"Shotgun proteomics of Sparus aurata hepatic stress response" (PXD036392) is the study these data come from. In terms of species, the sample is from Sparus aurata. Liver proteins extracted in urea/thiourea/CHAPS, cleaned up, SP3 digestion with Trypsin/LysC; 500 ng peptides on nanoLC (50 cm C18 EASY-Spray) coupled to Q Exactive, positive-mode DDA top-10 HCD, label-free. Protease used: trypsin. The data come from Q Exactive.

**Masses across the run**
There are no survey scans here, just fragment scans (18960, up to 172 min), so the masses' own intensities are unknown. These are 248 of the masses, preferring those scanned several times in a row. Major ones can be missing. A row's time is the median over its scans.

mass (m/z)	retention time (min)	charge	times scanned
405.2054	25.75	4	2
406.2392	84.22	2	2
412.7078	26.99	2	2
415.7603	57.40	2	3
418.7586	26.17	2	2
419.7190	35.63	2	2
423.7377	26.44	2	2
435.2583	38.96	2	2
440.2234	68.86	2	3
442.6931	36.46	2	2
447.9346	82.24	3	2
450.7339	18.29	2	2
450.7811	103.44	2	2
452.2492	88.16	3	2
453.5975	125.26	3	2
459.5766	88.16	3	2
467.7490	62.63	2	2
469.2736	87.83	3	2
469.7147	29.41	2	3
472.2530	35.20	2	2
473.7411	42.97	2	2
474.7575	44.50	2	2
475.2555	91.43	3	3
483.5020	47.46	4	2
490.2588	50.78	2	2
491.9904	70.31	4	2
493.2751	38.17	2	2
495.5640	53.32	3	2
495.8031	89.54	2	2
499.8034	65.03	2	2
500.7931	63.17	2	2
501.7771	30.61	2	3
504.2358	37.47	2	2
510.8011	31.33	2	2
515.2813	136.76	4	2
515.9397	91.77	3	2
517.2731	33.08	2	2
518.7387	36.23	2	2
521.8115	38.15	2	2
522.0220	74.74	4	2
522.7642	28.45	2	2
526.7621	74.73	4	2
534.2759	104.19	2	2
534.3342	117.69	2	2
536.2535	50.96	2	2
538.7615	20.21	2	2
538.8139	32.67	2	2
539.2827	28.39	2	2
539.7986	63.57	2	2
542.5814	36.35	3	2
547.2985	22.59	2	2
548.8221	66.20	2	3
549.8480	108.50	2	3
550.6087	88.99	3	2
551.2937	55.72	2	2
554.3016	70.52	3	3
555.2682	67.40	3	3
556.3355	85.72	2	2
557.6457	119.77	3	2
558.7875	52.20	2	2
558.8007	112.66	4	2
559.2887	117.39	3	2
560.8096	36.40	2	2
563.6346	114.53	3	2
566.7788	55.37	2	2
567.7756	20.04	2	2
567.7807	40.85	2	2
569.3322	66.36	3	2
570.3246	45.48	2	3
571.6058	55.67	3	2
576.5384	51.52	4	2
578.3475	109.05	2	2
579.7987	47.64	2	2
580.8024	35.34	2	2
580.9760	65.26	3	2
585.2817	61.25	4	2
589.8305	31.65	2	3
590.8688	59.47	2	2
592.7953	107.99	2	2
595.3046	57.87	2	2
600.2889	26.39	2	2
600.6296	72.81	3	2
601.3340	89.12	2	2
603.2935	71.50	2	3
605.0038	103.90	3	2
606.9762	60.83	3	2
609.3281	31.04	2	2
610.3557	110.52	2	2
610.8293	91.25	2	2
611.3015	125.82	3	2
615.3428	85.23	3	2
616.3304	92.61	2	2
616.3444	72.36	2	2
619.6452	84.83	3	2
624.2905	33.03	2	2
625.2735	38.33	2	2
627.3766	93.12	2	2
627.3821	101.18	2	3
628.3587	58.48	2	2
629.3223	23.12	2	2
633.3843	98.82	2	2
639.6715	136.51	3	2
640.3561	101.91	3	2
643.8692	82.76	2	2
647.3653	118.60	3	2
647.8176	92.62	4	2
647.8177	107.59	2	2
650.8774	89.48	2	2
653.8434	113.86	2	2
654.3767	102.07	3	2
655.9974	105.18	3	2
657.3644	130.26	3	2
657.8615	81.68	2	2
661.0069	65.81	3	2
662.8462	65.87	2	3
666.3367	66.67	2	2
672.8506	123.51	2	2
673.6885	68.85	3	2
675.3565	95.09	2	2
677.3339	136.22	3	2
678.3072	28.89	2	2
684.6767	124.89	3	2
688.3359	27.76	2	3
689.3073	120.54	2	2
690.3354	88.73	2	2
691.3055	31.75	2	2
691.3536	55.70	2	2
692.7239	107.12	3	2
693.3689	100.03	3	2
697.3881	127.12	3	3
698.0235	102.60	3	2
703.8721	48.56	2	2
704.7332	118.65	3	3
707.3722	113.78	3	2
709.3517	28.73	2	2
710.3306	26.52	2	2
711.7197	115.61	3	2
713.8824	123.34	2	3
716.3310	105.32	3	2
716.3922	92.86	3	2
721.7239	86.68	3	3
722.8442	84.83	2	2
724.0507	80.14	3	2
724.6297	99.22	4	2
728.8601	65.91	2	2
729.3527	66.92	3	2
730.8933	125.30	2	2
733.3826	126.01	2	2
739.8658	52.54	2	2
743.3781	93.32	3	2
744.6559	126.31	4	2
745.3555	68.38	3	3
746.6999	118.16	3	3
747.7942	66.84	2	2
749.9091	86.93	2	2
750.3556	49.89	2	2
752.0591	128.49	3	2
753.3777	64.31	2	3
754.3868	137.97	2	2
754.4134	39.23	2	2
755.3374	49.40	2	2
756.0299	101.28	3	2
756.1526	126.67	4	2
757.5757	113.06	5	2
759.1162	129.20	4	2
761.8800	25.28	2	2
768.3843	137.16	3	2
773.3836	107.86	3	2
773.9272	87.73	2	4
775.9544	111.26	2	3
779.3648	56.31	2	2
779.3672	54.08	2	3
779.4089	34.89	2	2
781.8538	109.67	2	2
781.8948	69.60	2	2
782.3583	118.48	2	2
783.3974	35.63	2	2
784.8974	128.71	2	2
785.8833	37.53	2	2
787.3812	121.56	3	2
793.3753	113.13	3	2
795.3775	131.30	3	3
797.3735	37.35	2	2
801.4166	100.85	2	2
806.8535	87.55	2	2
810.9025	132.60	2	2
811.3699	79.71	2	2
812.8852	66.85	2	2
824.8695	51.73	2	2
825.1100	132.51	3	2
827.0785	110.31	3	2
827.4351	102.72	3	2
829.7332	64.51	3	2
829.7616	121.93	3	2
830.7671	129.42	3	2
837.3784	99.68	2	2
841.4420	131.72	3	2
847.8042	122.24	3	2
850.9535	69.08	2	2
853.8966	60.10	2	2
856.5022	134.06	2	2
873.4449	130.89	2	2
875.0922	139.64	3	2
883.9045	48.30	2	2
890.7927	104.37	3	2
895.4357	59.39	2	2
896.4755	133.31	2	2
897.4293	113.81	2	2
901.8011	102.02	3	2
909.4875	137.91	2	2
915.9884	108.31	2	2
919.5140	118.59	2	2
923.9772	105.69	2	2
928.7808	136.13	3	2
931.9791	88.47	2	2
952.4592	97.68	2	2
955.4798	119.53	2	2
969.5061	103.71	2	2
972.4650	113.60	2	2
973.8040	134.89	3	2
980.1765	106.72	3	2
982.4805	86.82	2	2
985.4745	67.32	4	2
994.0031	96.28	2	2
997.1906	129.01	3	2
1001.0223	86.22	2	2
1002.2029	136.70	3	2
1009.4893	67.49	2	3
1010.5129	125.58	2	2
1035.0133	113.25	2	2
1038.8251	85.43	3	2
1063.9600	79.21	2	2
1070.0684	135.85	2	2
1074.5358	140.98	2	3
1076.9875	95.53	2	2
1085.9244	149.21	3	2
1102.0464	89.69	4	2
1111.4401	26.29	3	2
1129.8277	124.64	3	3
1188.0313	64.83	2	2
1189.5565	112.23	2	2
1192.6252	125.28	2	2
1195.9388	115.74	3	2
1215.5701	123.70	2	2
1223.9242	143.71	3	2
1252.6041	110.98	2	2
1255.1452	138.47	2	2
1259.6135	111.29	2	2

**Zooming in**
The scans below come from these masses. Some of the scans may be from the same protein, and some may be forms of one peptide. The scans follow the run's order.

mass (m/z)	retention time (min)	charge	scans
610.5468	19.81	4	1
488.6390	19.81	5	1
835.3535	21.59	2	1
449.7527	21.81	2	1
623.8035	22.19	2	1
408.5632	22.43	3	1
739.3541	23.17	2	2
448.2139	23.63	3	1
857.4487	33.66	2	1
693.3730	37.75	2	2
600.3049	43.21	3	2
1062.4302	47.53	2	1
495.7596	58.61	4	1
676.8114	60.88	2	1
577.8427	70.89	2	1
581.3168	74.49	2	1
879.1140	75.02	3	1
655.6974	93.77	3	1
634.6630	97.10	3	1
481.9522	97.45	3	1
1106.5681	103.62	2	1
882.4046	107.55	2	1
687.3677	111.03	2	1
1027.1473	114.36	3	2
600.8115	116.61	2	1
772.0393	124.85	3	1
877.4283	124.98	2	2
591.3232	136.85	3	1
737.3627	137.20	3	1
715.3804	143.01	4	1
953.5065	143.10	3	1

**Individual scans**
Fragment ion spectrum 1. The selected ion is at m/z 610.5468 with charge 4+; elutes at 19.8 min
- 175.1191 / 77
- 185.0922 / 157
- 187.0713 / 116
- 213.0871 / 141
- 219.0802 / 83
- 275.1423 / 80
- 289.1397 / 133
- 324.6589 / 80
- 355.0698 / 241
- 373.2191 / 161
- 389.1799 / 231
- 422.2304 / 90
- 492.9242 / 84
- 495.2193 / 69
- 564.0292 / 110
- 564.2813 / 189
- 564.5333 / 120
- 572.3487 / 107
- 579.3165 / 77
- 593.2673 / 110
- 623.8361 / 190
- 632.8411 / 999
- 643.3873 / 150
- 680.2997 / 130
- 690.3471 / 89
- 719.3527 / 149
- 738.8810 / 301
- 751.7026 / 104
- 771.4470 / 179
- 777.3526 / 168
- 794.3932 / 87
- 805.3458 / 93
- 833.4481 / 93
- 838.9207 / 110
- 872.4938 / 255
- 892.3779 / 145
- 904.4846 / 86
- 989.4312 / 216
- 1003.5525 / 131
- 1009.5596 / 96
Proposed peptide: ADPSGPTHAEPDPSAHTQAAKPTR (99%)
Labelled peaks:
632.8411: y12++
738.8810: y14++
872.4938: y8
623.8361: y12-H2O++
564.2813: y22++++ iso1
771.4470: y7
373.2191: y3
185.0922: int PS
643.3873: y6
719.3527: y21+++
213.0871: int DP
680.2997: b14++
564.5333: y22++++ iso2
187.0713: b2
564.0292: y22++++
838.9207: y16++
572.3487: y5
751.7026: y22+++
1009.5596: y9
422.2304: y12+++
794.3932: y15-H2O++
492.9242: y14+++
175.1191: y1

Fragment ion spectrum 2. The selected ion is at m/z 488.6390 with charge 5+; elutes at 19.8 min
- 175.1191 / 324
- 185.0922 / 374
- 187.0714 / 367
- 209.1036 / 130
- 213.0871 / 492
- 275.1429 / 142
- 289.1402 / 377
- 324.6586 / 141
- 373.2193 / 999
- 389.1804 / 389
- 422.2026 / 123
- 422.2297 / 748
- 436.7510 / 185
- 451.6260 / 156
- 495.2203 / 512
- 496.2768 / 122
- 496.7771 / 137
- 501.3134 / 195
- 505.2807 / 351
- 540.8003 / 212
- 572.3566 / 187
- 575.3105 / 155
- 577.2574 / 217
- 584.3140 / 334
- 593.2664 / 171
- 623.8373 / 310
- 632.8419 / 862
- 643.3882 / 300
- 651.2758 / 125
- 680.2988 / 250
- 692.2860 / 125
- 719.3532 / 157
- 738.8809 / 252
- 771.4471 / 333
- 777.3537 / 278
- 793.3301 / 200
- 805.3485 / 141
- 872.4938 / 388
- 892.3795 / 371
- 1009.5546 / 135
The same neutral mass as scan 1, in a different charge state and at about the same time. Shared peaks include scan 1's y6, y7, y8, y9, y12++, y12+++, y14++ and y21+++.
Proposed peptide: ADPSGPTHAEPDPSAHTQAAKPTR (99%)
Labelled peaks:
373.2193: y3
632.8419: y12++
422.2297: y12+++
213.0871: int DP
872.4938: y8
185.0922: int PS
187.0714: b2
505.2807: y9++
584.3140: y11++
771.4471: y7
175.1191: y1
623.8373: y12-H2O++
643.3882: y6
738.8809: y14++
680.2988: b14++
540.8003: y10++
501.3134: y4
572.3566: y5
436.7510: y8++
719.3532: y21+++
575.3105: y11-H2O++
496.7771: y9-H2O++ iso1
1009.5546: y9
209.1036: int HA
496.2768: y9-H2O++

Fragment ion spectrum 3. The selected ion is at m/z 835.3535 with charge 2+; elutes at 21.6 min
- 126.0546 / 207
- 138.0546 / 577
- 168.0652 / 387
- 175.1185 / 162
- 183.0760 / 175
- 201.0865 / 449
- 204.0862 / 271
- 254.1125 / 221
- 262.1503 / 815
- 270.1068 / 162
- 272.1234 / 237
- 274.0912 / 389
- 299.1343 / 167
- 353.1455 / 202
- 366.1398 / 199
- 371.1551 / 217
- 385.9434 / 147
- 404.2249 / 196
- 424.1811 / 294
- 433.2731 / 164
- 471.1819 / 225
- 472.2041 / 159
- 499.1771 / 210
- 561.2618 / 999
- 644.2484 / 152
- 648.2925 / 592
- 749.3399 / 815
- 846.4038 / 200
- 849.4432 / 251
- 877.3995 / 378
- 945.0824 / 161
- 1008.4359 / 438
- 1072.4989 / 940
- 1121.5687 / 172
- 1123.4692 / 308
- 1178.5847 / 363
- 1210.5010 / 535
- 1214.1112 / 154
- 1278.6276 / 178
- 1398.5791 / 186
Proposed peptide: EAASTSDMQTSPSDSR (99%)
Labelled peaks:
561.2618: y5
262.1503: y2
749.3399: y7
648.2925: y6
1210.5010: y11
201.0865: b2
1008.4359: y9
877.3995: y8
1123.4692: y10
272.1234: b3
254.1125: b3-H2O
1398.5791: y13
183.0760: b2-H2O
175.1185: y1
644.2484: b7-H2O

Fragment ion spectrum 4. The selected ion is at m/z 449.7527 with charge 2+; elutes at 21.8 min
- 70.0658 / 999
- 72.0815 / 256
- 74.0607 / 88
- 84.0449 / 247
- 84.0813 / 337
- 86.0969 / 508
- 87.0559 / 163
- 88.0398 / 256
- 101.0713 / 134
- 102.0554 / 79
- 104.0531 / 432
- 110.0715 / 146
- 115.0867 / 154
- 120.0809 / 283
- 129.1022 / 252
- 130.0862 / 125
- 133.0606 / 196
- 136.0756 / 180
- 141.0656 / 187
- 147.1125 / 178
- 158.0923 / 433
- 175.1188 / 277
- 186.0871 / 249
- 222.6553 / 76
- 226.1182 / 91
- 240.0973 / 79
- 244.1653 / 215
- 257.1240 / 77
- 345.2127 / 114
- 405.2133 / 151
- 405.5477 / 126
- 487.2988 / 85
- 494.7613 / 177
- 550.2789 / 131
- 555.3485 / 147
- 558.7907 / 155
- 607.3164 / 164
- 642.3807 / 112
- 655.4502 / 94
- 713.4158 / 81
Proposed peptide: NAASPITPK (99%)
Labelled peaks:
70.0658: imm(P)
86.0969: imm(L/I)
158.0923: a2
84.0813: imm(K-NH3)
129.1022: y1-H2O
186.0871: b2
244.1653: y2
147.1125: y1
87.0559: a1
555.3485: y5
130.0862: y1-NH3
345.2127: y3
642.3807: y6
74.0607: imm(T)
713.4158: y7
240.0973: b3-NH3
257.1240: b3

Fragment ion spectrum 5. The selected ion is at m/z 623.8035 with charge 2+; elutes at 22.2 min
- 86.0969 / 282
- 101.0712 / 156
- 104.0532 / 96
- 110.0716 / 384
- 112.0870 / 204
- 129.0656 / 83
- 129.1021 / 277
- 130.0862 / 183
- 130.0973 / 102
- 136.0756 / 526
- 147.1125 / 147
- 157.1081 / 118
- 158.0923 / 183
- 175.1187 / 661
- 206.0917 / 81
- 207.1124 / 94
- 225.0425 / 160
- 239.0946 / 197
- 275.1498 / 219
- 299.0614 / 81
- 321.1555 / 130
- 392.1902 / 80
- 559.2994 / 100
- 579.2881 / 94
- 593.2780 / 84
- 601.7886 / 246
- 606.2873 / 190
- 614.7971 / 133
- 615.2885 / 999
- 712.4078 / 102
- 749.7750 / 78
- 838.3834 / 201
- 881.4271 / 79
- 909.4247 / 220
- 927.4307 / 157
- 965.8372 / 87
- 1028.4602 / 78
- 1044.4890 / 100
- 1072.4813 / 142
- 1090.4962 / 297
Proposed peptide: RYTGTMQAYR (99%)
Labelled peaks:
615.2885: precursor-NH3++
175.1187: y1
136.0756: imm(Y)
1090.4962: y9
909.4247: b8
112.0870: imm(R-NH3)
838.3834: b7
158.0923: y1-NH3
927.4307: y8
101.0712: imm(Q)
1072.4813: b9
614.7971: precursor-H2O++
321.1555: y2-NH3
157.1081: y1-H2O
1044.4890: a9
104.0532: imm(M)
579.2881: b5
392.1902: y3-NH3
881.4271: a8

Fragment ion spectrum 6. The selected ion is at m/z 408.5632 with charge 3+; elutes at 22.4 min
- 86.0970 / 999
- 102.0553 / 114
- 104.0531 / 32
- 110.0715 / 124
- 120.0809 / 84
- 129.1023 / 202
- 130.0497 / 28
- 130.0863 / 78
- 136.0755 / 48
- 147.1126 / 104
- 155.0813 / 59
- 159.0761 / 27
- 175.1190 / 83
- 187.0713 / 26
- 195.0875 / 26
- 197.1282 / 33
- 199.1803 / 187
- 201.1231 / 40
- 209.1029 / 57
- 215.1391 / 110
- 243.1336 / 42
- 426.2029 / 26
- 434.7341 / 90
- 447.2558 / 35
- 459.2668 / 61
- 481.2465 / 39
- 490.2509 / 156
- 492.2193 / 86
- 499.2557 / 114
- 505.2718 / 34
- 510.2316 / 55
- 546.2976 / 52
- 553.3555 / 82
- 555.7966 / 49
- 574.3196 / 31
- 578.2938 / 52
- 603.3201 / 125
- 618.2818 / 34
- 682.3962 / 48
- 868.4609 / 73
Proposed peptide: LLEGEEHRLK (99%)
Labelled peaks:
86.0970: imm(L/I)
129.1023: y1-H2O
199.1803: a2
490.2509: y8-H2O++
110.0715: imm(H)
102.0553: imm(E)
499.2557: y8++
215.1391: int LE-CO
147.1126: y1
434.7341: y7++
553.3555: y4
130.0863: y1-NH3
868.4609: y7
555.7966: y9++
682.3962: y5
243.1336: int LE
159.0761: int EG-CO
187.0713: int EG

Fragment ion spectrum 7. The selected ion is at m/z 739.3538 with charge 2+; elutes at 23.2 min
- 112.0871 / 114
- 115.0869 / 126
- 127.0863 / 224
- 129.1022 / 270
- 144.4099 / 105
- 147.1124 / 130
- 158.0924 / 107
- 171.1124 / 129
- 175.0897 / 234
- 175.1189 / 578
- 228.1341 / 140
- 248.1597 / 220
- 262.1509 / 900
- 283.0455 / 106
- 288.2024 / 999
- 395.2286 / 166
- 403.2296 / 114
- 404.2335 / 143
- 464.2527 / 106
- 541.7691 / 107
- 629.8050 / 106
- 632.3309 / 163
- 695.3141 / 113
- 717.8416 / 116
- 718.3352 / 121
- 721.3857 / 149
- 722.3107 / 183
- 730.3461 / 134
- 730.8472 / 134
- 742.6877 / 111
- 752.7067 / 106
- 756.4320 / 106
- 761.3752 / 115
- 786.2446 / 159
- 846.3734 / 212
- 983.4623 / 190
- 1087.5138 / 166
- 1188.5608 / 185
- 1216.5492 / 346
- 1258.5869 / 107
Proposed peptide: AMGTAREELQESR (90%)
Labelled peaks:
262.1509: y2
175.1189: y1
1216.5492: b11
175.0897: a2
846.3734: b8
1188.5608: a11
1087.5138: b10
632.3309: y5
730.8472: precursor-NH3++
730.3461: precursor-H2O++
761.3752: y6
112.0871: imm(R-NH3)
695.3141: y12-NH3++
1258.5869: y11-NH3
158.0924: y1-NH3
629.8050: y11-NH3++

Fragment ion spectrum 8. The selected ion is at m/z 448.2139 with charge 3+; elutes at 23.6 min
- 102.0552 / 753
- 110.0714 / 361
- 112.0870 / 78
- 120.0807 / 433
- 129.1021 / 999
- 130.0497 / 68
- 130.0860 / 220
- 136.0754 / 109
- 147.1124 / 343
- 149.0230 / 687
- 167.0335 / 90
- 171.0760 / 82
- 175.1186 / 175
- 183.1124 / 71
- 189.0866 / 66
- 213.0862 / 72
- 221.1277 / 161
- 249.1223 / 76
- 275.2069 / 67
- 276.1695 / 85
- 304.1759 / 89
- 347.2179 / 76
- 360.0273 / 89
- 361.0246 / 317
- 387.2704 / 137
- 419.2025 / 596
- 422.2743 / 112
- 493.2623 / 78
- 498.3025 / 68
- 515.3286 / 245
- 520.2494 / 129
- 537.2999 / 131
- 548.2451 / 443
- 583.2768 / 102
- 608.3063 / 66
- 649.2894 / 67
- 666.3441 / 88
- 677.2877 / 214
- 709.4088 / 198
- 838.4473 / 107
Proposed peptide: RFDEEEDFKK (99%)
Labelled peaks:
129.1021: y1-H2O
102.0552: imm(E)
419.2025: b3
548.2451: b4
120.0807: imm(F)
147.1124: y1
130.0860: y1-NH3
677.2877: b5
537.2999: y4
520.2494: a4
422.2743: y3
304.1759: b2
666.3441: y5
112.0870: imm(R-NH3)
649.2894: a5
275.2069: y2

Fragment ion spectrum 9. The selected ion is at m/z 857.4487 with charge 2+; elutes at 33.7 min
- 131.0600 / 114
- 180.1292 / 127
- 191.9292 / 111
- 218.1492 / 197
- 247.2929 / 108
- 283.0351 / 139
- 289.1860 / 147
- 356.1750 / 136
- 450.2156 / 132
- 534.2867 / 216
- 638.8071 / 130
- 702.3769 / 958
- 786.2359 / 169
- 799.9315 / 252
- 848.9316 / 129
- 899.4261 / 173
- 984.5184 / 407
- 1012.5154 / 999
Proposed peptide: DGRGASQNIIPASTGAAK (90%)
Labelled peaks:
1012.5154: b10
702.3769: y8
984.5184: a10
799.9315: y17++
534.2867: y6
218.1492: y2
899.4261: b9
289.1860: y3
450.2156: b9++
848.9316: precursor-NH3++

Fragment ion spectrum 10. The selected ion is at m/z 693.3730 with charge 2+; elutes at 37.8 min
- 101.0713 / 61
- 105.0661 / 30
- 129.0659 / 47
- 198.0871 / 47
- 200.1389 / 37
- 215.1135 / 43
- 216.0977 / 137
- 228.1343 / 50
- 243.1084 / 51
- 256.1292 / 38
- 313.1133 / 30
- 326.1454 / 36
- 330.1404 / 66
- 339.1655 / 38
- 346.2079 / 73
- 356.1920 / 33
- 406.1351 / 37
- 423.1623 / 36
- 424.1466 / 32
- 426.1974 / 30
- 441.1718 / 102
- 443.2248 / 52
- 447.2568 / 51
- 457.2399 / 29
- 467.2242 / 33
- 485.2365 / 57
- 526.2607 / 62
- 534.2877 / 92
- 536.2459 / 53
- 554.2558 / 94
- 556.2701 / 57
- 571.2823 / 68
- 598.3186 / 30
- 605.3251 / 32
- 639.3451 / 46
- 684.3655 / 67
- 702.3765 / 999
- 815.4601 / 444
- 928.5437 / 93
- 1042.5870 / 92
Compared with scan 9, the neutral mass is about 328.15 Da lighter. The peaks in common include scan 9's y6 and y8. Shifted by that mass: that scan's b9 to 571.2823 (b6 here), b10 to 684.3655 (b7 here).
Proposed peptide: GASQNIIPASTGAAK (99%)
Labelled peaks:
702.3765: y8
815.4601: y9
216.0977: b3
441.1718: b5-NH3
554.2558: b6-NH3
928.5437: y10
1042.5870: y11
534.2877: y6
346.2079: y4
571.2823: b6
684.3655: b7
330.1404: int SQN
101.0713: a2
485.2365: int PASTGA
443.2248: int SQNI
447.2568: y5
243.1084: int QN
228.1343: int NI
129.0659: b2
198.0871: b3-H2O
215.1135: int QN-CO
256.1292: int PAS
200.1389: y2-H2O
326.1454: b4-H2O
356.1920: int QNI
605.3251: y7

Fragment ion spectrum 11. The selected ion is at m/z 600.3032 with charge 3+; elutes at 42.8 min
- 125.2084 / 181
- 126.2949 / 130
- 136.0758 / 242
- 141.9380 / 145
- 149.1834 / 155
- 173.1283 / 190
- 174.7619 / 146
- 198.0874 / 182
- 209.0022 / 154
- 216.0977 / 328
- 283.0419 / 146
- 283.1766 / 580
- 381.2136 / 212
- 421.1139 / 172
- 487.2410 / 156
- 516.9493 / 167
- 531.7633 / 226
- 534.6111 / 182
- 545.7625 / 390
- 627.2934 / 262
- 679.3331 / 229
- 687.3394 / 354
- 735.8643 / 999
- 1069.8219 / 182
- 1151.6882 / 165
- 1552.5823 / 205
Proposed peptide: AGSLPPGTTEEQLHYAK (90%)
Labelled peaks:
735.8643: y13++
687.3394: y12++
216.0977: b3
136.0758: imm(Y)
381.2136: y3
198.0874: b3-H2O

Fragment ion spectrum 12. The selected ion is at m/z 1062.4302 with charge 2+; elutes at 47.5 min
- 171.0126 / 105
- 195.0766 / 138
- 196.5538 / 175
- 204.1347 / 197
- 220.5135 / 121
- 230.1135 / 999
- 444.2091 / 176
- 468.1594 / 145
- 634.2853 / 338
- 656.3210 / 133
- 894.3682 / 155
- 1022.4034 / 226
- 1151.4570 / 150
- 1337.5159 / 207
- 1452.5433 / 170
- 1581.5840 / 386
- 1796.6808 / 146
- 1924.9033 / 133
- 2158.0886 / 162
Proposed peptide: TQVDVENGEEEEDDAQMVS (90%)
Labelled peaks:
230.1135: b2
1581.5840: y14
444.2091: b4
1452.5433: y13

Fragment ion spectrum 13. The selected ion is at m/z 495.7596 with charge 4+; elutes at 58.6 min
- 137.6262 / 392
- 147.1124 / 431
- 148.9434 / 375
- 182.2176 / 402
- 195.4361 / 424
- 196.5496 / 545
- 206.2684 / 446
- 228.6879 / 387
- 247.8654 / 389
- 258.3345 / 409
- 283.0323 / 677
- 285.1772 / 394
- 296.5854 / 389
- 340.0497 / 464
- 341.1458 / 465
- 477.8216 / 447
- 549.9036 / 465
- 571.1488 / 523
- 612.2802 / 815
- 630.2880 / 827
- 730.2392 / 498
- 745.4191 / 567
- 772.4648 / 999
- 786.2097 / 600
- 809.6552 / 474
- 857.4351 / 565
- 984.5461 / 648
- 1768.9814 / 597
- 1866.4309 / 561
Proposed peptide: LHYESPAPTPDQIDRLK (90%)
Labelled peaks:
772.4648: y6
630.2880: b5
612.2802: b5-H2O
984.5461: y8
341.1458: int PDQ
147.1124: y1

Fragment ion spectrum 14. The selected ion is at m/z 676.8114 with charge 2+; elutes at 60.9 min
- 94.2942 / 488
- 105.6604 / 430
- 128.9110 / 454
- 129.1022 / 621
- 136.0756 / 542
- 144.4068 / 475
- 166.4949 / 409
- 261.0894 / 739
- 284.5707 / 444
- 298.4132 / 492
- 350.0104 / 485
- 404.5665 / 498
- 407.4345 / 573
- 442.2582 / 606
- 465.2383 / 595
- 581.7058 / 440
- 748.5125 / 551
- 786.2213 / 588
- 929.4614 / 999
Proposed peptide: MEYPGVDADTVR (60%)
Labelled peaks:
929.4614: y9
261.0894: b2
465.2383: y9++
136.0756: imm(Y)

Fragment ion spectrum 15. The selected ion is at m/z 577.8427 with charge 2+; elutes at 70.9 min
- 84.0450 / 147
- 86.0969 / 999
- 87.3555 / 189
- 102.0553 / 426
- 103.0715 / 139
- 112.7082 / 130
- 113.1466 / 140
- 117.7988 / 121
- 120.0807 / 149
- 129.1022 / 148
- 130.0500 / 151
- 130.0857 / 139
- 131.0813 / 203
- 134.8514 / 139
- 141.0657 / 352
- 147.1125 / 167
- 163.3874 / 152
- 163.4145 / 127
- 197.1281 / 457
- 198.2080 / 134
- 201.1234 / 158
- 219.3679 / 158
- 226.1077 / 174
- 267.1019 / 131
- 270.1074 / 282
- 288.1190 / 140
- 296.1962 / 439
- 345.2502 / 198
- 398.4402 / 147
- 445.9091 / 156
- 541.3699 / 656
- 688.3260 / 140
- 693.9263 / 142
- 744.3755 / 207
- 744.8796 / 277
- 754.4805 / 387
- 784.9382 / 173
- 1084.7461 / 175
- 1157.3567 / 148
Proposed peptide: GTEINVPVVVK (99%)
Labelled peaks:
86.0969: imm(L/I)
541.3699: y5
296.1962: int VPV
102.0553: imm(E)
754.4805: y7
141.0657: b2-H2O
270.1074: b3-H2O
131.0813: a2
345.2502: y3
147.1125: y1
129.1022: y1-H2O
84.0450: imm(E-H2O)
288.1190: b3
130.0857: y1-NH3

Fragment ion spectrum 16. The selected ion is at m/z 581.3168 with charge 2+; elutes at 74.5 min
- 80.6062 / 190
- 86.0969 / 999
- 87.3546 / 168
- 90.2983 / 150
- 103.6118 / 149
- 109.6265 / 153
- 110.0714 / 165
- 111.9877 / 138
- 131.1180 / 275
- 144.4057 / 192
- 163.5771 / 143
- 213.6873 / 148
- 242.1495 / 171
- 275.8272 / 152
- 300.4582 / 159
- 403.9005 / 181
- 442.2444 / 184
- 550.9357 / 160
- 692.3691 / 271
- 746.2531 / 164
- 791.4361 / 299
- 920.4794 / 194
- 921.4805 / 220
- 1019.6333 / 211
Proposed peptide: LQEVFGEAIR (90%)
Labelled peaks:
86.0969: imm(L/I)
791.4361: y7
692.3691: y6
921.4805: y8 iso1
920.4794: y8
242.1495: b2

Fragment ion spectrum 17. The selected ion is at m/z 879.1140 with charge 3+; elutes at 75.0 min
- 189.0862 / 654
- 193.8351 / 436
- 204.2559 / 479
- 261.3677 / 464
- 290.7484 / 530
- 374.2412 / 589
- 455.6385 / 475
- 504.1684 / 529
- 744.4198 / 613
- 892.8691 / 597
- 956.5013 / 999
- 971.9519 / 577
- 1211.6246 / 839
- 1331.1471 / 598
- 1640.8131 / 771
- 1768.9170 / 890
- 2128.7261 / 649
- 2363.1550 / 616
Proposed peptide: TSVQALASTHPETTPGTPDLQENLK (60%)
Labelled peaks:
956.5013: y8
1211.6246: y11
189.0862: b2
744.4198: y6
374.2412: y3

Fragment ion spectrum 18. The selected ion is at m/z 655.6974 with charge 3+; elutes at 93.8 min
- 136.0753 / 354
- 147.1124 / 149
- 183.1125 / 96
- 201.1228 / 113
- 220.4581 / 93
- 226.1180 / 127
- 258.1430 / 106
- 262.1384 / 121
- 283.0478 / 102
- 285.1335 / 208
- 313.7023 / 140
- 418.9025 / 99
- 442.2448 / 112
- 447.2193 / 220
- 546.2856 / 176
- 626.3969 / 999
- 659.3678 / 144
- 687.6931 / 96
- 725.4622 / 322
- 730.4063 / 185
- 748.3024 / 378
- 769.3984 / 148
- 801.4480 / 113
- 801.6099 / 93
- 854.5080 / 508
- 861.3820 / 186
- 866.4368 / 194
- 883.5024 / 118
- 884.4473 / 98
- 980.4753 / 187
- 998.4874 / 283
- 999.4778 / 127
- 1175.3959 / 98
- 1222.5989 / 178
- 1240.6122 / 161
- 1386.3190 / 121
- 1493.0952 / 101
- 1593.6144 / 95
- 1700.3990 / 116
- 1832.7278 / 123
Proposed peptide: EATIRPTDNIEVPQLIR (90%)
Labelled peaks:
626.3969: y5
854.5080: y7
725.4622: y6
998.4874: b9
866.4368: b8-H2O
980.4753: b9-H2O
1222.5989: b11-H2O
1240.6122: b11
313.7023: y5++
226.1180: int PQ
884.4473: b8

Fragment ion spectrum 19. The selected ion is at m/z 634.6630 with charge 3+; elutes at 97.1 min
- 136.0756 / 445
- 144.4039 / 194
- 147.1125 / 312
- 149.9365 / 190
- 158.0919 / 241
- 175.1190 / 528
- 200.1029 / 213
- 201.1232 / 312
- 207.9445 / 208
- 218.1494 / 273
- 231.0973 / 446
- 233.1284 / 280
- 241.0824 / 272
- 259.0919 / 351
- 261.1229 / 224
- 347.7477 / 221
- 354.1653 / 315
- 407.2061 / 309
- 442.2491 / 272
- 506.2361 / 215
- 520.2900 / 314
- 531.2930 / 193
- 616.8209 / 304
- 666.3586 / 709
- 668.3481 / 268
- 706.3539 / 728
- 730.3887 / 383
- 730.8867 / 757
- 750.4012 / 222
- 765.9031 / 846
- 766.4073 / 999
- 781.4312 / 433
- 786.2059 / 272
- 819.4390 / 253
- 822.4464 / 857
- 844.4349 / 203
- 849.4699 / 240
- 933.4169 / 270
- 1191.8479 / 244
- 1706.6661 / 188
Proposed peptide: EELAQVREQLGEITMR (99%)
Labelled peaks:
766.4073: y13++ iso1
822.4464: y14++
765.9031: y13++
706.3539: y6
666.3586: y11++
175.1190: y1
231.0973: a2
730.3887: y12++
259.0919: b2
354.1653: b3-H2O
520.2900: y4
407.2061: y3
616.8209: y10++
241.0824: b2-H2O
819.4390: y7
158.0919: y1-NH3
200.1029: int AQ

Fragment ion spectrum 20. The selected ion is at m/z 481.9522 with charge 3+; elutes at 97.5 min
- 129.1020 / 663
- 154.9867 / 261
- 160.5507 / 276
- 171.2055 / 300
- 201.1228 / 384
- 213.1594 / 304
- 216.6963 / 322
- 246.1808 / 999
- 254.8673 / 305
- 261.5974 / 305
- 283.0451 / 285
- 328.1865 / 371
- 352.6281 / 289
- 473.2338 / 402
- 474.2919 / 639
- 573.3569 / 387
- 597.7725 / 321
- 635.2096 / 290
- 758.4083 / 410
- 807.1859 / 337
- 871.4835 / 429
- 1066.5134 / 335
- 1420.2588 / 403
Proposed peptide: KGAESLTALVLDVK (90%)
Labelled peaks:
246.1808: y2
129.1020: y1-H2O
474.2919: y4
871.4835: b9
758.4083: b8
473.2338: b5
573.3569: y5
328.1865: int VLD

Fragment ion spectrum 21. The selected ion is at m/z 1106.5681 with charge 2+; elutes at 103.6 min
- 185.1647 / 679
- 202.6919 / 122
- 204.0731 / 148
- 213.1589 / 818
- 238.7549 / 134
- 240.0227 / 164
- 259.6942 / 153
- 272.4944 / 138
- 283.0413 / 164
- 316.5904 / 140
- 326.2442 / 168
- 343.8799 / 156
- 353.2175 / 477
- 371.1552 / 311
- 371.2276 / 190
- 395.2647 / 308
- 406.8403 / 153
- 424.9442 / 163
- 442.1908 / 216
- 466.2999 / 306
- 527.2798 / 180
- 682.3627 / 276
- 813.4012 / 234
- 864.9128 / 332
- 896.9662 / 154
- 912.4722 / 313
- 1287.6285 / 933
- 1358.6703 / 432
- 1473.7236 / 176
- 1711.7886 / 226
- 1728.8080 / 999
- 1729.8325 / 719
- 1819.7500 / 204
Proposed peptide: VIISAPSADAPMFVMGVNHQK (90%)
Labelled peaks:
1728.8080: y16
1287.6285: y11
213.1589: b2
185.1647: a2
1358.6703: y12
864.9128: y16++
912.4722: y8
371.1552: int PSAD
395.2647: b4-H2O
466.2999: b5-H2O
682.3627: y6
813.4012: y7
1711.7886: y16-NH3
442.1908: int PSADA
326.2442: b3

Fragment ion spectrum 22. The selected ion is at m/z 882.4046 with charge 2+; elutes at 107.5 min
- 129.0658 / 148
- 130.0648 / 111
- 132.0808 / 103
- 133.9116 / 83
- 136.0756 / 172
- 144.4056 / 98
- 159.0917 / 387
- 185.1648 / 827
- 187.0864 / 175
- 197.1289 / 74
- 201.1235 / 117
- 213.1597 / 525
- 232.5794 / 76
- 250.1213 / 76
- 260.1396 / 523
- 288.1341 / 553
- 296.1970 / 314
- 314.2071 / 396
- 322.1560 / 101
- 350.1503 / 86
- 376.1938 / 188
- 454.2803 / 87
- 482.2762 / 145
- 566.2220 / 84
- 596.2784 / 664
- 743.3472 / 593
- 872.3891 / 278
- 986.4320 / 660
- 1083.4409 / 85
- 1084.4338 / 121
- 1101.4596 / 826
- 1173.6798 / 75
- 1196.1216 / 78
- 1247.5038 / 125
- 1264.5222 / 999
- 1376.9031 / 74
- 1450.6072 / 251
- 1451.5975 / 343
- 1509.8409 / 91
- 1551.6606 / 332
Proposed peptide: LVTWYDNEFGYSNR (99%)
Labelled peaks:
1264.5222: y10
185.1648: a2
1101.4596: y9
596.2784: y5
986.4320: y8
743.3472: y6
288.1341: int TW
213.1597: b2
260.1396: int TW-CO
314.2071: b3
159.0917: imm(W)
1551.6606: y12
296.1970: b3-H2O
872.3891: y7
1450.6072: y11
376.1938: y3
136.0756: imm(Y)
482.2762: b4-H2O
1247.5038: y10-NH3
1084.4338: y9-NH3
201.1235: int VT
322.1560: int WY-CO
350.1503: int WY
1083.4409: y9-H2O
566.2220: int TWYD

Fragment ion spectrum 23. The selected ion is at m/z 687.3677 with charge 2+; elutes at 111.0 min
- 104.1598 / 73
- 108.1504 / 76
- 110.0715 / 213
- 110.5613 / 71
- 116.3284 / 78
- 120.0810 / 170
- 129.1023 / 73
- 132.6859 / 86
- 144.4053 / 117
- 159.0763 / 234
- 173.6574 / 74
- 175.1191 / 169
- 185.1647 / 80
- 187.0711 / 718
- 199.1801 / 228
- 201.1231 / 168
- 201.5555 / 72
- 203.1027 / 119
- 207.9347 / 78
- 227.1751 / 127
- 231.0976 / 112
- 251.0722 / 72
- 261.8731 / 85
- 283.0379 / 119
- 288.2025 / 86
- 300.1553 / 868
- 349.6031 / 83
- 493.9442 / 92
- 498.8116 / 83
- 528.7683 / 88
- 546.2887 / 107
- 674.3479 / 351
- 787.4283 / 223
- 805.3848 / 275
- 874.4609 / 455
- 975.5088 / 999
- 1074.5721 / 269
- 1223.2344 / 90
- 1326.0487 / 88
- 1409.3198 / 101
Proposed peptide: DALVTSIQEELR (99%)
Labelled peaks:
975.5088: y8
300.1553: b3
187.0711: b2
874.4609: y7
674.3479: y5
1074.5721: y9
159.0763: a2
787.4283: y6
175.1191: y1
201.1231: int VT
546.2887: y4
288.2025: y2

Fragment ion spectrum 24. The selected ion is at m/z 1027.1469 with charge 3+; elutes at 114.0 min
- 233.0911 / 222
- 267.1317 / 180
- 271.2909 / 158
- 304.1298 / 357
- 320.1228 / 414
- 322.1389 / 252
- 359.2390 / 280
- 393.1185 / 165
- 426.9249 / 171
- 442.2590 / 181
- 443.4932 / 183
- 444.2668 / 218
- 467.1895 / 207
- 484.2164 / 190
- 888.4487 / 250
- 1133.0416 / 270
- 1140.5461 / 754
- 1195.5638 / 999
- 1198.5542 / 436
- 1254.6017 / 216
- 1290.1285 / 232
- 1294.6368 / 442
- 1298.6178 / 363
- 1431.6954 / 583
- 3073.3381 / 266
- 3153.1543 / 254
Proposed peptide: YSSFSIDPESTGYTLHVSGYTAGGAGDALR (60%)
Labelled peaks:
1195.5638: y13
1140.5461: y23++
1431.6954: y15
1294.6368: y14
320.1228: b3-H2O
304.1298: int SSF-H2O
359.2390: y3
322.1389: int SSF
888.4487: y10
233.0911: b2-H2O
1254.6017: y25++
467.1895: b4-H2O

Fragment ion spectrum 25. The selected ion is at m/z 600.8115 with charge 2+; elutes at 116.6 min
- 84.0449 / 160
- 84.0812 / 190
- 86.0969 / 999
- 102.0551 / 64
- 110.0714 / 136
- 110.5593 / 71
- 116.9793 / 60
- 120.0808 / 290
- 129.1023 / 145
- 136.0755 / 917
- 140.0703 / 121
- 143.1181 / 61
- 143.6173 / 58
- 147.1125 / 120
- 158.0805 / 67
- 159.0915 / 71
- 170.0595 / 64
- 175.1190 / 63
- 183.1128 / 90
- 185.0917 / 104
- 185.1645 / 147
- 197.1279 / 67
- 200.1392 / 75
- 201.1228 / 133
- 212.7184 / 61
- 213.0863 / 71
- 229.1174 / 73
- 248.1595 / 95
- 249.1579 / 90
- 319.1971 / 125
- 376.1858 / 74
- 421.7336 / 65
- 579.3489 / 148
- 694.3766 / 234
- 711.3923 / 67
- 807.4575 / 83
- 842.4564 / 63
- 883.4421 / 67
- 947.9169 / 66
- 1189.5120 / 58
Proposed peptide: ETYLDLFATK (99%)
Labelled peaks:
86.0969: imm(L/I)
136.0755: imm(Y)
120.0808: imm(F)
694.3766: y6
84.0812: imm(K-NH3)
84.0449: imm(E-H2O)
579.3489: y5
129.1023: y1-H2O
201.1228: int LD-CO
319.1971: y3
147.1125: y1
248.1595: y2
807.4575: y7
376.1858: int DLF
229.1174: int LD
213.0863: b2-H2O
102.0551: a1

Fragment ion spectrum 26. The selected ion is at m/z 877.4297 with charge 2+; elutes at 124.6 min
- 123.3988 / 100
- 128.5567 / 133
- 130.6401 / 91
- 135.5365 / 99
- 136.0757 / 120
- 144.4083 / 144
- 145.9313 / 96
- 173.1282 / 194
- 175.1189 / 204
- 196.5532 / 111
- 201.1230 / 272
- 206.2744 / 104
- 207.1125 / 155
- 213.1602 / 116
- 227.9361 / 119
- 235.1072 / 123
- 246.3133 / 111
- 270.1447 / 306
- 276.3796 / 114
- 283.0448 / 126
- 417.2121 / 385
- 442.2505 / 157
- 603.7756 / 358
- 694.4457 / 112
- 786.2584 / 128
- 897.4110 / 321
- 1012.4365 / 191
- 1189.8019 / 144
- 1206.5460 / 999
Proposed peptide: SISFIPPDGEYELMR (90%)
Labelled peaks:
417.2121: b4-H2O
603.7756: y10++
897.4110: y7
270.1447: b3-H2O
201.1230: b2
175.1189: y1
173.1282: a2
1012.4365: y8
207.1125: int SF-CO
235.1072: int SF
136.0757: imm(Y)

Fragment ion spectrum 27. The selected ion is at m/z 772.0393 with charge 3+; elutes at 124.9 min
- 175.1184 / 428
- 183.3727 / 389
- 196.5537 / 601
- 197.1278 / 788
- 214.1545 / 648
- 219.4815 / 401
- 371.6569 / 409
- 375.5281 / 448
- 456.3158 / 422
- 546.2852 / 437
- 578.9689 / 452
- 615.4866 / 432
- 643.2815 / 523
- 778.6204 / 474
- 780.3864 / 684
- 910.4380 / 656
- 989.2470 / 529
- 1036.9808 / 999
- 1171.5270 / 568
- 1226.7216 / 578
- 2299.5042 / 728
Proposed peptide: QLPFRSDEGLFDESFIEER (90%)
Labelled peaks:
1036.9808: y17++
780.3864: y6
214.1545: a2
1171.5270: y9
546.2852: y4
175.1184: y1

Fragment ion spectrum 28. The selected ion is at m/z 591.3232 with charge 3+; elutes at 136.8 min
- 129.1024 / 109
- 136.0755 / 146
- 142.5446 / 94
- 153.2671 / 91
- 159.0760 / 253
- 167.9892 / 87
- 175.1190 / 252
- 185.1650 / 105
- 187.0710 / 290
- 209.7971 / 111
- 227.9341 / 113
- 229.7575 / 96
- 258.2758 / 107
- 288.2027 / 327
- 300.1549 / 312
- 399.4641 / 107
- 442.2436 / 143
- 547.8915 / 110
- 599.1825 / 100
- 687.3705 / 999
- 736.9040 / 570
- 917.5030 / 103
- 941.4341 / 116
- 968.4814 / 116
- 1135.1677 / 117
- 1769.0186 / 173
Relative to scan 23, the neutral mass is about 398.23 Da heavier. Shared peaks include that scan's b2, b3, y1 and y2.
Proposed peptide: DALVTSIQEELRELR (90%)
Labelled peaks:
687.3705: y11++
736.9040: y12++
288.2027: y2
300.1549: b3
187.0710: b2
159.0760: a2
175.1190: y1

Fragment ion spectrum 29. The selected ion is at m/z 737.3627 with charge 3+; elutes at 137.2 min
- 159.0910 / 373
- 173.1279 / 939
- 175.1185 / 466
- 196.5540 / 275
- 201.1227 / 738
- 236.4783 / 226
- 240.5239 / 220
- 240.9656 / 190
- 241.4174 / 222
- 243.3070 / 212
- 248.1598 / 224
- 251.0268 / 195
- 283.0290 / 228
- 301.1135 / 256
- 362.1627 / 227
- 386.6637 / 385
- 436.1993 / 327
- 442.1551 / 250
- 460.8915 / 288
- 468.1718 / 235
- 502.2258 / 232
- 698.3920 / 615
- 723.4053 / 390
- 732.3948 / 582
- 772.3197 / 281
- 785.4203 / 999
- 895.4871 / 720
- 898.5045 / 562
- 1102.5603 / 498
Proposed peptide: QTNDAQNVMAELTAFQTVTK (60%)
Labelled peaks:
895.4871: y8
723.4053: y6
772.3197: b7
442.1551: b4-NH3
248.1598: y2

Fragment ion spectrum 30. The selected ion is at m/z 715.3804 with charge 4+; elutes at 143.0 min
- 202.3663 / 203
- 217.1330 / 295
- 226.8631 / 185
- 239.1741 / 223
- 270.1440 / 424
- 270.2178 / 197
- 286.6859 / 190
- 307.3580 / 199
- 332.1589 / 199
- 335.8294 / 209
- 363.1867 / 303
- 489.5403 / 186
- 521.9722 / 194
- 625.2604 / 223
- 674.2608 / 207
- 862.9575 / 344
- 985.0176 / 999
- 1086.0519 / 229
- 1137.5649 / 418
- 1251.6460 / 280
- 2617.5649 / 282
Proposed peptide: ALVSTISSMPFSEAEAHRLIEILSEK (60%)
Labelled peaks:
985.0176: y17++
1137.5649: y20++
862.9575: y15++
363.1867: y3
332.1589: int PFS

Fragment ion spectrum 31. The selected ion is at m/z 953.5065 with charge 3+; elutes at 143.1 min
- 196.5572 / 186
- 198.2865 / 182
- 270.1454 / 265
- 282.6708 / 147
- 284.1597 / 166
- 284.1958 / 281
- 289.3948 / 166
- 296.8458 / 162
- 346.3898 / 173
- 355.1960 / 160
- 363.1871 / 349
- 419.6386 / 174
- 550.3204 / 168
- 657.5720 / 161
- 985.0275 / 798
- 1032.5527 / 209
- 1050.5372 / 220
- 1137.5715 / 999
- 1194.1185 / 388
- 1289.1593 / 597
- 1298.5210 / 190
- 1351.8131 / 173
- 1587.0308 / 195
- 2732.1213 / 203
Proposed peptide: ALVSTISSMPFSEAEAHRLIEILSEK (60%)
Labelled peaks:
1137.5715: y20++
985.0275: y17++
1194.1185: y21++
363.1871: y3
284.1958: b3
1050.5372: y18++

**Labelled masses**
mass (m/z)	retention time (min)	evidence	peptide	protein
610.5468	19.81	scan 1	ADPSGPTHAEPDPSAHTQAAKPTR	aspscr1
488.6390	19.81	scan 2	ADPSGPTHAEPDPSAHTQAAKPTR	aspscr1
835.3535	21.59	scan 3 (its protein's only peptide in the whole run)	EAASTSDMQTSPSDSR	si:ch73-173p19.1 (rests on one peptide)
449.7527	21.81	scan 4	NAASPITPK	SFXN2
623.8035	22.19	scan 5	RYTGTMQAYR	UCP1
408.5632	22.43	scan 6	LLEGEEHRLK	LMNB2
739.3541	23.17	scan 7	AMGTAREELQESR	LMNB2
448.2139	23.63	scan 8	RFDEEEDFKK	RARS1
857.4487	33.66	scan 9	DGRGASQNIIPASTGAAK	GAPDH
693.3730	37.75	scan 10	GASQNIIPASTGAAK	GAPDH
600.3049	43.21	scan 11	AGSLPPGTTEEQLHYAK	SFXN2
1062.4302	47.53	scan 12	TQVDVENGEEEEDDAQMVS	LMNB2
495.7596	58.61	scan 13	LHYESPAPTPDQIDRLK	TYMP
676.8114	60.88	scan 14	MEYPGVDADTVR (uncertain)	RDH8, if the peptide is right
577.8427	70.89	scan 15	GTEINVPVVVK	EIF3C
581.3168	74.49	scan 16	LQEVFGEAIR	RARS1
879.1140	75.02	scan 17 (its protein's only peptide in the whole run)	TSVQALASTHPETTPGTPDLQENLK (uncertain)	utrn, if the peptide is right (rests on one peptide)
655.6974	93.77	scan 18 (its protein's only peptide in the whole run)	EATIRPTDNIEVPQLIR	SEC63 (rests on one peptide)
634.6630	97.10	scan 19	EELAQVREQLGEITMR	RRBP1
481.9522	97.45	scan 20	KGAESLTALVLDVK	TYMP
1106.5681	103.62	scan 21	VIISAPSADAPMFVMGVNHQK	GAPDH
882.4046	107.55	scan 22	LVTWYDNEFGYSNR	GAPDH
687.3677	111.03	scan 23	DALVTSIQEELR	RRBP1
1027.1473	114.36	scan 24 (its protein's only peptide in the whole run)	YSSFSIDPESTGYTLHVSGYTAGGAGDALR (uncertain)	MFAP4, if the peptide is right (rests on one peptide)
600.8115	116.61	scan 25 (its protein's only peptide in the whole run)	ETYLDLFATK	KHDRBS1 (rests on one peptide)
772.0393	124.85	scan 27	QLPFRSDEGLFDESFIEER	SNX12
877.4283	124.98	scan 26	SISFIPPDGEYELMR	AP2M1
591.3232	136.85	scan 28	DALVTSIQEELRELR	RRBP1
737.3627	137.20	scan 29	QTNDAQNVMAELTAFQTVTK (uncertain)	RRBP1, if the peptide is right
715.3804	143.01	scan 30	ALVSTISSMPFSEAEAHRLIEILSEK (uncertain)	RRBP1, if the peptide is right
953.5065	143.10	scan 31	ALVSTISSMPFSEAEAHRLIEILSEK (uncertain)	RRBP1, if the peptide is right

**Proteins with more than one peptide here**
- Scans 4 and 11: 2 peptides of Sidoreflexin (SFXN2, A0A671XAI1). These scans cover residues 53-69 and 134-142 of its 316 residues.
- Scans 6, 7 and 12: 3 peptides of Lamin B2 (LMNB2, A0A671Y1Y3). These scans cover residues 310-322, 405-414 and 575-593 of its 659 residues.
- Scans 8 and 16: 2 peptides of Arginine--tRNA ligase, cytoplasmic (RARS1, A0A671UPK1). These scans cover residues 80-89 and 279-288 of its 660 residues.
- Scans 9, 10, 21 and 22: 4 peptides of Glyceraldehyde-3-phosphate dehydrogenase (GAPDH, A0A671WIK2). These scans cover residues 117-137, 196-213 and 308-321 of its 333 residues.
- Scans 13 and 20: 2 peptides of Thymidine phosphorylase (TYMP, A0A671W724). These scans cover residues 224-237 and 441-457 of its 483 residues.
- Scans 19, 23 and 28: 3 peptides of Ribosome binding protein 1a (RRBP1, A0A671YV38). These scans cover residues 731-745 and 941-956 of its 1092 residues. Scans 29, 30 and 31 may belong here too.